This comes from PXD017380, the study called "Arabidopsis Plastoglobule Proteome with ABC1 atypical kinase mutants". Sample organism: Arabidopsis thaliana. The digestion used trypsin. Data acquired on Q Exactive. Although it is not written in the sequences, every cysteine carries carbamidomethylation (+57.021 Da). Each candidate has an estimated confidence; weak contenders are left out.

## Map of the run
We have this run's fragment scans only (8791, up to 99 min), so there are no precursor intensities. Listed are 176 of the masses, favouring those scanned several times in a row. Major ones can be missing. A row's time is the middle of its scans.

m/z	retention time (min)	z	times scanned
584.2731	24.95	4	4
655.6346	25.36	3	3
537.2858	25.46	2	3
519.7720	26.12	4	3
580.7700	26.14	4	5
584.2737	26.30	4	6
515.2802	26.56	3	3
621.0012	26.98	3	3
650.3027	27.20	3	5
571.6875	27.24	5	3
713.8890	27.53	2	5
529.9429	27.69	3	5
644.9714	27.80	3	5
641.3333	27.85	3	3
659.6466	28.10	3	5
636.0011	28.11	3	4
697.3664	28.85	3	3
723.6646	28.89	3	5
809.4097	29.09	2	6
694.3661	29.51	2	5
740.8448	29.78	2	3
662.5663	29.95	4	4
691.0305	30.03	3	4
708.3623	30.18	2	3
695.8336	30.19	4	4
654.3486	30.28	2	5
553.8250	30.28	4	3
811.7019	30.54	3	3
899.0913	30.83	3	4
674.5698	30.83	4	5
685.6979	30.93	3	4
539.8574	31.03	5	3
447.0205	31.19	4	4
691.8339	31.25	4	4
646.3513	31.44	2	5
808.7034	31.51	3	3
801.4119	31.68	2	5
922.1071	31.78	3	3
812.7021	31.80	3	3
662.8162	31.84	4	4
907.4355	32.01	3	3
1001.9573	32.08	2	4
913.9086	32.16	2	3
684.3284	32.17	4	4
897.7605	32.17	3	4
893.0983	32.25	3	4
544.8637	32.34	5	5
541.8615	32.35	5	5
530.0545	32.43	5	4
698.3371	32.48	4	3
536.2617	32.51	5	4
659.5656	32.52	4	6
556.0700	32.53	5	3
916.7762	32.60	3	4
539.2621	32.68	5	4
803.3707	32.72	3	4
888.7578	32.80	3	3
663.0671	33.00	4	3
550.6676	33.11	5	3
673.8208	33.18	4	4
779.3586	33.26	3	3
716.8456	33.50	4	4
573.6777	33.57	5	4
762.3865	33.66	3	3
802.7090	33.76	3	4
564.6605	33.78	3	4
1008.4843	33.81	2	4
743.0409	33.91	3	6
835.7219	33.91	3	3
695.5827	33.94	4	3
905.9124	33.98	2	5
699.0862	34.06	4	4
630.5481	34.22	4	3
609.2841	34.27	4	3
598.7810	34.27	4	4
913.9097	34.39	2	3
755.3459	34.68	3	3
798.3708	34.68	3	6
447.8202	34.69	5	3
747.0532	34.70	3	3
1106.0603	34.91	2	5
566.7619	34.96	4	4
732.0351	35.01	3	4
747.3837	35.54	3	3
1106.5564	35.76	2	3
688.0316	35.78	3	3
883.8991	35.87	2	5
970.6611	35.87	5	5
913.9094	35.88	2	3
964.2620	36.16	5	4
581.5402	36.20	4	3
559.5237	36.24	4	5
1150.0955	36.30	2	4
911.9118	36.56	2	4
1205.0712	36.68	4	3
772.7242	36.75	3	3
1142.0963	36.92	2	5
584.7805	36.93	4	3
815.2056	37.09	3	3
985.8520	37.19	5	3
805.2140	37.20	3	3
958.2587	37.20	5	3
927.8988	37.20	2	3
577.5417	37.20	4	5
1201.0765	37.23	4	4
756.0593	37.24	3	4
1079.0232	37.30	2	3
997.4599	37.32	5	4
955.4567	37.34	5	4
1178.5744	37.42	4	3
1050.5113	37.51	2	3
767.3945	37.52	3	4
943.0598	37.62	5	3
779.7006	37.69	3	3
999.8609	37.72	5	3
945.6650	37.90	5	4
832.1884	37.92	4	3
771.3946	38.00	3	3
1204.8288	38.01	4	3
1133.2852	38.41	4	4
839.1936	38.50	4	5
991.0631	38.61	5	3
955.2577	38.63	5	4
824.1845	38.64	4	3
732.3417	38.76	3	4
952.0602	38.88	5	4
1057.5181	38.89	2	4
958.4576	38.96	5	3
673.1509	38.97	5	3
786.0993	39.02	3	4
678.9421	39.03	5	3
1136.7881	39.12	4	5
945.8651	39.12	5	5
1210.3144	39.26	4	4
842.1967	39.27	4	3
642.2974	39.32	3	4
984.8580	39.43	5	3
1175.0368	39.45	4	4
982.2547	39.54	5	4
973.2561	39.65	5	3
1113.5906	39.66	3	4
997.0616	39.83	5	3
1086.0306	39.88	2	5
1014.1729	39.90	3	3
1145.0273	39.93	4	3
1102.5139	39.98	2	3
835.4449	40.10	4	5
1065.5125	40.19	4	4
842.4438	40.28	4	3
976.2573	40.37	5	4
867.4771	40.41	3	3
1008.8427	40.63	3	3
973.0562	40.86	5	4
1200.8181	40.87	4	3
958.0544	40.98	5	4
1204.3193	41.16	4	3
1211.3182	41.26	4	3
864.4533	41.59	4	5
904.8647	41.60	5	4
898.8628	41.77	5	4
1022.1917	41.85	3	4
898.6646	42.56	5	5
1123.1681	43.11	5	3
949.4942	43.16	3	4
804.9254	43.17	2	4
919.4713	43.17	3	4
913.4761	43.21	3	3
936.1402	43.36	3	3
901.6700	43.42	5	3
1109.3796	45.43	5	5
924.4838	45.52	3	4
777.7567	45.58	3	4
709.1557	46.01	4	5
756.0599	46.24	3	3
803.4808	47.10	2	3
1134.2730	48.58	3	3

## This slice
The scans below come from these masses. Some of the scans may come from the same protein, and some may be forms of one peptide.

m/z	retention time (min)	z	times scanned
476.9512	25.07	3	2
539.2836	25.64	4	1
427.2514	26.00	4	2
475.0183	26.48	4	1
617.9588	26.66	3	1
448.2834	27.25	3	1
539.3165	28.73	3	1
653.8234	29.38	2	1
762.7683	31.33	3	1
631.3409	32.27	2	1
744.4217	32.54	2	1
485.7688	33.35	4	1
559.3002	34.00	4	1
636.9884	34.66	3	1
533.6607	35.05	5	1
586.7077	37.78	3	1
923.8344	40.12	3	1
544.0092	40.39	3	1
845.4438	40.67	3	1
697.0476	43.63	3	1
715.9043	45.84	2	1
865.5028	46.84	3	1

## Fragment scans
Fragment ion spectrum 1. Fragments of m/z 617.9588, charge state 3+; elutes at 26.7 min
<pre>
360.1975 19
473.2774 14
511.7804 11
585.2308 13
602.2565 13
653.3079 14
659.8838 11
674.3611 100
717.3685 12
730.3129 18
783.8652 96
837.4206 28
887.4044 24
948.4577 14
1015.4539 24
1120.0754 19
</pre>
Peptide: DGINDRTDQYGGSIANR (0.90)
Source protein: 12-oxophytodienoate reductase 3 (OPR3, Q9FUP0)
Labelled peaks: y3 = 360.1975, y4 = 473.2774, y7 = 674.3611, y8 = 837.4206, y14++ = 783.8652, b9 = 1015.4539, y9-NH3 = 948.4577, b6-H2O = 653.3079

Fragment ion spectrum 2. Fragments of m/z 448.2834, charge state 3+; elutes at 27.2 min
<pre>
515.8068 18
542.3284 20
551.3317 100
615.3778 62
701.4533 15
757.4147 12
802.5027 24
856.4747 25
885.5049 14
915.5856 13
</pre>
Peptide: LKADLTDKLVVK (0.99)
Source protein: Mitochondrial import receptor subunit TOM40-1 (TOM40-1, Q9LHE5)
Labelled peaks: y6 = 701.4533, y7 = 802.5027, y8 = 915.5856, y9++ = 515.8068, y10++ = 551.3317, y11++ = 615.3778, b7 = 757.4147, b8 = 885.5049, y10-H2O++ = 542.3284

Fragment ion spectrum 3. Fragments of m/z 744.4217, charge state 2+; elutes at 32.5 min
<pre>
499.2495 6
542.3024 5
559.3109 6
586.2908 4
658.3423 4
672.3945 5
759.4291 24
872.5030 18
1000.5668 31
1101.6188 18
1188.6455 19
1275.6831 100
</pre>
Peptide: IVSSTGALSLSEVPK (0.99)
Source protein: Dihydrolipoyl dehydrogenase 1, mitochondrial (LPD1, Q9M5K3)
Labelled peaks: y5 = 559.3109, y6 = 672.3945, y7 = 759.4291, y8 = 872.5030, y10 = 1000.5668, y11 = 1101.6188, y12 = 1188.6455, y13 = 1275.6831, y11-H2O++ = 542.3024

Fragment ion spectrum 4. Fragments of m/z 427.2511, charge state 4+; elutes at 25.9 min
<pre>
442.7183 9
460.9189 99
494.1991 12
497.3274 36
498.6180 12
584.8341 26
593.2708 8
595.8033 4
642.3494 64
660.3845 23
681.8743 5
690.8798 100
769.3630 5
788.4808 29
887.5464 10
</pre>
Peptide: VLLPDGSHVKYPKPR (0.99)
Source protein: 12-oxophytodienoate reductase 3 (OPR3, Q9FUP0)
Labelled peaks: y4 = 497.3274, y5 = 660.3845, y6 = 788.4808, y7 = 887.5464, y10++ = 584.8341, y11++ = 642.3494, y12++ = 690.8798, y12+++ = 460.9189, y13+++ = 498.6180, y12-H2O++ = 681.8743, int PDGSH = 494.1991, int PDGSHV = 593.2708

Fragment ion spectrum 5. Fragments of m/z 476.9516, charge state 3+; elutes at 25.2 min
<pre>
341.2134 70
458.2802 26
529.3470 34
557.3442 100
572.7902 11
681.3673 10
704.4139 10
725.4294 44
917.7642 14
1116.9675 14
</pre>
Peptide: RLTSVFGGAAKPPK (0.90)
Source protein: Phosphoribulokinase, chloroplastic (At1g32060, P25697)
Labelled peaks: y3 = 341.2134, y8 = 725.4294, b4 = 458.2802, b5 = 557.3442, b6 = 704.4139, a5 = 529.3470

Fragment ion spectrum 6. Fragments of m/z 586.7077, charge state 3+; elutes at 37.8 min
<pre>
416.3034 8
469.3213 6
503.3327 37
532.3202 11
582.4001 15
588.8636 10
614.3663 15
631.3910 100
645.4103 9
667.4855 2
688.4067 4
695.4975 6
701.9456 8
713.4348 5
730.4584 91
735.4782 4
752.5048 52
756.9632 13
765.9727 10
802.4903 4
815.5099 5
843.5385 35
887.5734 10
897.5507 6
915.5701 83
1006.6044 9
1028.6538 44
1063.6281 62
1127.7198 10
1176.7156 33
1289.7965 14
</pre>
Peptide: KVQLLLGYLVQSIKR (0.99)
Source protein: Alternative NAD(P)H-ubiquinone oxidoreductase C1, chloroplastic/mitochondrial (NDC1, Q8GXR9)
Labelled peaks: y3 = 416.3034, y4 = 503.3327, y5 = 631.3910, y6 = 730.4584, y7 = 843.5385, y8 = 1006.6044, y9 = 1063.6281, y9++ = 532.3202, y10 = 1176.7156, y10++ = 588.8636, y11 = 1289.7965, y11++ = 645.4103, y12++ = 701.9456, y13++ = 765.9727, y14++ = 815.5099, b4 = 469.3213, b5 = 582.4001, b7 = 752.5048, b8 = 915.5701, b9 = 1028.6538, b10 = 1127.7198, y5-NH3 = 614.3663, y6-NH3 = 713.4348, y13-H2O++ = 756.9632, b7-NH3 = 735.4782, b8-H2O = 897.5507, a8 = 887.5734

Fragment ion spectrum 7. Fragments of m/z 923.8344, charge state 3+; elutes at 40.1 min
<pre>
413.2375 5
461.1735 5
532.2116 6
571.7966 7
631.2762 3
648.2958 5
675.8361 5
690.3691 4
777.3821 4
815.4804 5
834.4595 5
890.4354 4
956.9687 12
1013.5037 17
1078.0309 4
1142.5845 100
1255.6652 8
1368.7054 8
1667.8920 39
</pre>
Peptide: QYADAVIEVLPTTLIPDDNEGKVLR (0.90)
Source protein: Phosphoribulokinase, chloroplastic (At1g32060, P25697)
Labelled peaks: y7 = 815.4804, y10 = 1142.5845, y10++ = 571.7966, y11 = 1255.6652, y15 = 1667.8920, y15++ = 834.4595, b6 = 648.2958, b8 = 890.4354, b4-NH3 = 461.1735, b5-NH3 = 532.2116, b6-NH3 = 631.2762

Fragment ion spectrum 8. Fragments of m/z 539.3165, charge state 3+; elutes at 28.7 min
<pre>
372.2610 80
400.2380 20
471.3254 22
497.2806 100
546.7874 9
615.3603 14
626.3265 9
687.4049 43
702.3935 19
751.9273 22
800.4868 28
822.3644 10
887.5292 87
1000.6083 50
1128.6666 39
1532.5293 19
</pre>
Relative to scan 3, this peptide measures about 128.10 Da heavier. Moved by the same mass: that scan's y5 to 687.4049 (y6 here), y6 to 800.4868 (y7 here), y7 to 887.5292 (y8 here), y8 to 1000.6083 (y9 here), y10 to 1128.6666 (y11 here).
Peptide: IVSSTGALSLSEVPKK (0.99)
Source protein: Dihydrolipoyl dehydrogenase 1, mitochondrial (LPD1, Q9M5K3)
Labelled peaks: y3 = 372.2610, y4 = 471.3254, y6 = 687.4049, y7 = 800.4868, y8 = 887.5292, y9 = 1000.6083, y11 = 1128.6666, y12++ = 615.3603, y14++ = 702.3935, y15++ = 751.9273

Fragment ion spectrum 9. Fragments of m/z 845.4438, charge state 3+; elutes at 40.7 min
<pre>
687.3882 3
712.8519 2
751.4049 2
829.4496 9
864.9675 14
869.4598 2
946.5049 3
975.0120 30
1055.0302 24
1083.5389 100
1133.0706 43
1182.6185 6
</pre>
Peptide: VAVVGCGYAGVELAATISERLQDR (0.90)
Source protein: Alternative NAD(P)H-ubiquinone oxidoreductase C1, chloroplastic/mitochondrial (NDC1, Q8GXR9)
Labelled peaks: y5 = 687.3882, y13++ = 751.4049, y15++ = 829.4496, y16++ = 864.9675, y17++ = 946.5049, y18++ = 975.0120, y19++ = 1055.0302, y20++ = 1083.5389, y21++ = 1133.0706, y22++ = 1182.6185

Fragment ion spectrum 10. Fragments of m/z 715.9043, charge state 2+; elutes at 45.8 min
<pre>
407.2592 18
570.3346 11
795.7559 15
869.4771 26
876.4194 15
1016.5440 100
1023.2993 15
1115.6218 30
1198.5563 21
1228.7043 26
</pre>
Peptide: TTLVFALDYLFK (0.99)
Source protein: D-glycerate 3-kinase, chloroplastic (GLYK, Q944I4)
Labelled peaks: y3 = 407.2592, y4 = 570.3346, y7 = 869.4771, y8 = 1016.5440, y9 = 1115.6218, y10 = 1228.7043

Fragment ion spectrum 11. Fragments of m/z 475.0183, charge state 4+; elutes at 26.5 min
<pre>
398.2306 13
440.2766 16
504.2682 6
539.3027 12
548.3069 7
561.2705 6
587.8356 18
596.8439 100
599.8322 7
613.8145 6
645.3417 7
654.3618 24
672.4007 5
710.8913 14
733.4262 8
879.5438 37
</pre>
Peptide: ILSYLDPSEPKHEKLK (0.90)
Source protein: Allene oxide synthase, chloroplastic (CYP74A, Q96242)
Labelled peaks: y7 = 879.5438, y7++ = 440.2766, y9++ = 548.3069, y10++ = 596.8439, y10+++ = 398.2306, y11++ = 654.3618, y12++ = 710.8913, y9-H2O++ = 539.3027, y10-H2O++ = 587.8356, y11-H2O++ = 645.3417, b11-NH3++ = 613.8145

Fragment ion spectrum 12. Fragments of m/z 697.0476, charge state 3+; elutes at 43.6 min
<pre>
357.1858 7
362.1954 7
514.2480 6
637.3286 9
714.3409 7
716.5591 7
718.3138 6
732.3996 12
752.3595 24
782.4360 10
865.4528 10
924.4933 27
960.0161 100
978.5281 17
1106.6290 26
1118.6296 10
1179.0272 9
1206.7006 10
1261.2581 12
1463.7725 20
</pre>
Peptide: GIAGDLVEEVKLIDQFTNK (0.90)
Source protein: Phenylalanine--tRNA ligase, chloroplastic/mitochondrial (At3g58140, Q94K73)
Labelled peaks: y5 = 637.3286, y6 = 752.3595, y7 = 865.4528, y8 = 978.5281, y9 = 1106.6290, y12 = 1463.7725, y12++ = 732.3996, y16++ = 924.4933, y17++ = 960.0161

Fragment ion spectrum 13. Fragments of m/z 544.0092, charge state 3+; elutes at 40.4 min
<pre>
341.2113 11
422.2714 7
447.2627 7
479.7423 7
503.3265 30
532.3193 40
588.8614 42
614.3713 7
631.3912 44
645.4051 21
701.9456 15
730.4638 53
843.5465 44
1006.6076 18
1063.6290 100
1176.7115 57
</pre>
Compared with scan 6, this peptide measures about 128.10 Da lighter. Recurring here: scan 6's y7, y8, y9, y9++, y10, y10++, y11++ and y12++.
Peptide: VQLLLGYLVQSIKR (0.99)
Source protein: Alternative NAD(P)H-ubiquinone oxidoreductase C1, chloroplastic/mitochondrial (NDC1, Q8GXR9)
Labelled peaks: y4 = 503.3265, y5 = 631.3912, y6 = 730.4638, y7 = 843.5465, y7++ = 422.2714, y8 = 1006.6076, y9 = 1063.6290, y9++ = 532.3193, y10 = 1176.7115, y10++ = 588.8614, y11++ = 645.4051, y12++ = 701.9456, y5-NH3 = 614.3713, int LLGY = 447.2627

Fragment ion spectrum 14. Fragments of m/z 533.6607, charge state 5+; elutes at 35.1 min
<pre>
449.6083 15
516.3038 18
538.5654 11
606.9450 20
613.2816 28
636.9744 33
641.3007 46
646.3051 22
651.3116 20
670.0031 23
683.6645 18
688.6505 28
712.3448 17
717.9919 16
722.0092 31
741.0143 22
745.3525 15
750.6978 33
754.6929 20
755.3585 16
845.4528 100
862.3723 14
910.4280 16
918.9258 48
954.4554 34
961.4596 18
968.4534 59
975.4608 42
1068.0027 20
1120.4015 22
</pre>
Peptide: WLDSINVIAEESQGFFM[Oxidation]QKDYK (0.60)
Source protein: Sulfite oxidase (SOX, Q9S850), if the peptide is right
Labelled peaks: y7 = 975.4608, y14++ = 862.3723, y15++ = 918.9258, y16++ = 968.4534, y19+++ = 750.6978, y15-NH3++ = 910.4280

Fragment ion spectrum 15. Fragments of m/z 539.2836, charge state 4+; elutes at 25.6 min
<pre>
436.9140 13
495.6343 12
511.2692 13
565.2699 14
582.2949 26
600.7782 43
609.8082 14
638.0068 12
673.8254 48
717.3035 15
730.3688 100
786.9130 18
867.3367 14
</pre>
Peptide: KNPGNALLEYRGNAGSHDLK (0.60)
Source protein: D-glycerate 3-kinase, chloroplastic (GLYK, Q944I4), if the peptide is right
Labelled peaks: y12++ = 673.8254, y13++ = 730.3688, y14++ = 786.9130, b5 = 511.2692, b6 = 582.2949, b6-NH3 = 565.2699

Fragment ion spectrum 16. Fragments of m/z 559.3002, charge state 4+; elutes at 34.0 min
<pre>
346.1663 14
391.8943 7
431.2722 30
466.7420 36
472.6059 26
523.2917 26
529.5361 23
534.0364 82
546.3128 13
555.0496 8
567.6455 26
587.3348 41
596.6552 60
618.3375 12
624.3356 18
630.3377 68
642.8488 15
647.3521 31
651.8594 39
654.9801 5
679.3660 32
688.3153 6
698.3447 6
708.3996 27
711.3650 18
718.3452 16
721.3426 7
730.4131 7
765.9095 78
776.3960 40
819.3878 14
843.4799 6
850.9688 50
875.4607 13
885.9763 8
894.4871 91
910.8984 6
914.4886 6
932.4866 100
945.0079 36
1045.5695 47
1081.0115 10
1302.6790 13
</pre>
Peptide: TPFTSGLDLEKIGVETDKAGR (0.99)
Source protein: Dihydrolipoyl dehydrogenase 1, mitochondrial (LPD1, Q9M5K3)
Labelled peaks: y4 = 431.2722, y5 = 546.3128, y6 = 647.3521, y7 = 776.3960, y8 = 875.4607, y9++ = 466.7420, y10 = 1045.5695, y10++ = 523.2917, y11++ = 587.3348, y11+++ = 391.8943, y13++ = 708.3996, y13+++ = 472.6059, y14++ = 765.9095, y16++ = 850.9688, y16+++ = 567.6455, y17++ = 894.4871, y17+++ = 596.6552, y18++ = 945.0079, y18+++ = 630.3377, y19+++ = 679.3660, y20++++ = 534.0364, b8 = 819.3878, b9 = 932.4866, b12 = 1302.6790, b12++ = 651.8594, y9-H2O = 914.4886, y17-NH3++ = 885.9763, b12-H2O++ = 642.8488, precursor-NH3++++ = 555.0496

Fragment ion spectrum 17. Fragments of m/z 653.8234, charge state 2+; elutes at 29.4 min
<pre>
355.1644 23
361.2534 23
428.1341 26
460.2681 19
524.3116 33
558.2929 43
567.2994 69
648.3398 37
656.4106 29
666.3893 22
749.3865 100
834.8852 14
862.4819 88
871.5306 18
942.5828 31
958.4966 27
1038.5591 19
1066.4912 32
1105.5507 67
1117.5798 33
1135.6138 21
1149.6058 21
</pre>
Peptide: SNGGELTMGAIEK (0.90)
Source protein: Allene oxide synthase, chloroplastic (CYP74A, Q96242)
Labelled peaks: y4 = 460.2681, y6 = 648.3398, y7 = 749.3865, y8 = 862.4819, y11 = 1105.5507, b5-NH3 = 428.1341

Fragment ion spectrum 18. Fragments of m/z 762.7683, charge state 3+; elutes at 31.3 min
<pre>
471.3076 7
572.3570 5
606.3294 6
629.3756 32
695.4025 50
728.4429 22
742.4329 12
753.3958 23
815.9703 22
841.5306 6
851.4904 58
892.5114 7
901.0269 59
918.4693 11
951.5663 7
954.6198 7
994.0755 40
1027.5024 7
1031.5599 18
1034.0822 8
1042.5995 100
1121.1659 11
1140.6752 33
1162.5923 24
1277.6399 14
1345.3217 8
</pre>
Peptide: TTPSVVAFNTKGELLVGTPAKR (0.99)
Source protein: Heat shock 70 kDa protein 10, mitochondrial (HSP70-10, Q9LDZ0)
Labelled peaks: y4 = 471.3076, y5 = 572.3570, y6 = 629.3756, y7 = 728.4429, y8 = 841.5306, y9 = 954.6198, y11 = 1140.6752, y14++ = 742.4329, y15++ = 815.9703, y16++ = 851.4904, y17++ = 901.0269, y19++ = 994.0755, y20++ = 1042.5995, y20+++ = 695.4025, y17-NH3++ = 892.5114, y20-NH3++ = 1034.0822

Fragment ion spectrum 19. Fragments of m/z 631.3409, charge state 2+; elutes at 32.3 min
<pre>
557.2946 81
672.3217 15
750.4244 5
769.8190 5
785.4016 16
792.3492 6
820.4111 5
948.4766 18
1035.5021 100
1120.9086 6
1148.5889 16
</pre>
Peptide: ILSYLDPSEPK (0.99)
Source protein: Allene oxide synthase, chloroplastic (CYP74A, Q96242)
Labelled peaks: y5 = 557.2946, y6 = 672.3217, y7 = 785.4016, y8 = 948.4766, y9 = 1035.5021, y10 = 1148.5889

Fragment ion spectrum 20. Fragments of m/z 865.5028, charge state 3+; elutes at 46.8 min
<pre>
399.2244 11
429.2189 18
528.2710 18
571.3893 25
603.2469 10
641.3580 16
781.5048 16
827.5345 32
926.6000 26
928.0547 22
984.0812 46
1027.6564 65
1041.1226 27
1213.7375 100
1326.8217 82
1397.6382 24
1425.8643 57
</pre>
Peptide: GLESQIIEADIVLWTVGAKPLLTK (0.90)
Source protein: Alternative NAD(P)H-ubiquinone oxidoreductase C1, chloroplastic/mitochondrial (NDC1, Q8GXR9)
Labelled peaks: y5 = 571.3893, y8 = 827.5345, y9 = 926.6000, y10 = 1027.6564, y11 = 1213.7375, y12 = 1326.8217, y13 = 1425.8643, y18++ = 984.0812, int ADIV = 399.2244

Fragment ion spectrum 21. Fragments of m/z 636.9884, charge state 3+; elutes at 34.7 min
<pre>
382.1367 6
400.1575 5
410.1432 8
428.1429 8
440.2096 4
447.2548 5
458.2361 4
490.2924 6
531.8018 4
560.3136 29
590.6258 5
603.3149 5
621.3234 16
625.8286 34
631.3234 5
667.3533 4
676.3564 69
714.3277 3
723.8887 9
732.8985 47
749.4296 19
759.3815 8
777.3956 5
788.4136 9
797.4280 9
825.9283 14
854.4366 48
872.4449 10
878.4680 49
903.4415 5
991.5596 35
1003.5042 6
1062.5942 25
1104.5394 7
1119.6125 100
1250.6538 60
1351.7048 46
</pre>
Relative to scan 17, the neutral mass is about 602.31 Da heavier. Shifted by that mass: that scan's y4 to 1062.5942 (y9 here), y6 to 1250.6538 (y11 here), y7 to 1351.7048 (y12 here).
Peptide: SNGGELTMGAIEKMELTK (0.99)
Source protein: Allene oxide synthase, chloroplastic (CYP74A, Q96242)
Labelled peaks: y4 = 490.2924, y5 = 621.3234, y6 = 749.4296, y7 = 878.4680, y8 = 991.5596, y9 = 1062.5942, y9++ = 531.8018, y10 = 1119.6125, y10++ = 560.3136, y11 = 1250.6538, y11++ = 625.8286, y12 = 1351.7048, y12++ = 676.3564, y13++ = 732.8985, y14++ = 797.4280, y15++ = 825.9283, y16++ = 854.4366, y5-H2O = 603.3149, y12-H2O++ = 667.3533, y13-H2O++ = 723.8887, y14-H2O++ = 788.4136, b5-NH3 = 428.1429, precursor-NH3+++ = 631.3234

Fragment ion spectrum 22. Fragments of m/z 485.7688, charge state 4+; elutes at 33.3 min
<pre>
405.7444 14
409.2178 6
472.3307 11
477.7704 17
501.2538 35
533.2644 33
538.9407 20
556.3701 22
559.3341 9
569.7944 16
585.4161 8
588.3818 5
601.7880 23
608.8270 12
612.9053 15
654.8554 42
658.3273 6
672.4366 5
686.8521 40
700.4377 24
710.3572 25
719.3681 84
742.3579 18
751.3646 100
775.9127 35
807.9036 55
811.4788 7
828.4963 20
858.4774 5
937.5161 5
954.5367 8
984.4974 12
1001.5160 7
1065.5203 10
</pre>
Peptide: ILVIEGLHPM[Oxidation]FDERVR (0.90)
Source protein: Phosphoribulokinase, chloroplastic (At1g32060, P25697)
Labelled peaks: y4 = 559.3341, y8 = 1065.5203, y8++ = 533.2644, y9++ = 601.7880, y10++ = 658.3273, y11++ = 686.8521, y12++ = 751.3646, y12+++ = 501.2538, y13++ = 807.9036, y13+++ = 538.9407, y8-CH4SO = 1001.5160, y9-CH4SO++ = 569.7944, y12-CH4SO++ = 719.3681, y12-H2O++ = 742.3579, y13-CH4SO++ = 775.9127

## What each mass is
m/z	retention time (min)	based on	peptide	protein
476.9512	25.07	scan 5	RLTSVFGGAAKPPK	At1g32060
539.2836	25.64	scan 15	KNPGNALLEYRGNAGSHDLK (uncertain)	GLYK, if the peptide is right
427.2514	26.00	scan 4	VLLPDGSHVKYPKPR	OPR3
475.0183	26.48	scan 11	ILSYLDPSEPKHEKLK	CYP74A
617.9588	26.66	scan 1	DGINDRTDQYGGSIANR	OPR3
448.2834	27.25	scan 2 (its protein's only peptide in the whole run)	LKADLTDKLVVK	TOM40-1 (rests on one peptide)
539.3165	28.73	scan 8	IVSSTGALSLSEVPKK	LPD1
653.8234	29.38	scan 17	SNGGELTMGAIEK	CYP74A
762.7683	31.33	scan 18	TTPSVVAFNTKGELLVGTPAKR	HSP70-10
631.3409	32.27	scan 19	ILSYLDPSEPK	CYP74A
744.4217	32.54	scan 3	IVSSTGALSLSEVPK	LPD1
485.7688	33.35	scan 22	ILVIEGLHPM[Oxidation]FDERVR	At1g32060
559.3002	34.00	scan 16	TPFTSGLDLEKIGVETDKAGR	LPD1
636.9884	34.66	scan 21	SNGGELTMGAIEKMELTK	CYP74A
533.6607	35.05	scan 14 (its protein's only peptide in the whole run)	WLDSINVIAEESQGFFM[Oxidation]QKDYK (uncertain)	SOX, if the peptide is right (rests on one peptide)
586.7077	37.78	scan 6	KVQLLLGYLVQSIKR	NDC1
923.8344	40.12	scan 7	QYADAVIEVLPTTLIPDDNEGKVLR	At1g32060
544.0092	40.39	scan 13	VQLLLGYLVQSIKR	NDC1
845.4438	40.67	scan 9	VAVVGCGYAGVELAATISERLQDR	NDC1
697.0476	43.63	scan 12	GIAGDLVEEVKLIDQFTNK	At3g58140
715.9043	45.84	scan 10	TTLVFALDYLFK	GLYK
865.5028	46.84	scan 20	GLESQIIEADIVLWTVGAKPLLTK	NDC1

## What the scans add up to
- Scans 1 and 4: 2 peptides of 12-oxophytodienoate reductase 3 (OPR3, Q9FUP0). These scans cover residues 140-154 and 199-215 of its 391 residues.
- Scans 3, 8 and 16: 3 peptides of Dihydrolipoyl dehydrogenase 1, mitochondrial (LPD1, Q9M5K3). These scans cover residues 201-216 and 315-335 of its 507 residues.
- Scans 5, 7 and 22: 3 peptides of Phosphoribulokinase, chloroplastic (At1g32060, P25697). These scans cover residues 69-82, 166-181 and 236-260 of its 395 residues.
- Scans 6, 9, 13 and 20: 4 peptides of Alternative NAD(P)H-ubiquinone oxidoreductase C1, chloroplastic/mitochondrial (NDC1, Q8GXR9). These scans cover residues 248-271, 303-317 and 337-360 of its 519 residues.
- Scans 11, 17, 19 and 21: 4 peptides of Allene oxide synthase, chloroplastic (CYP74A, Q96242). These scans cover residues 153-168 and 358-375 of its 518 residues.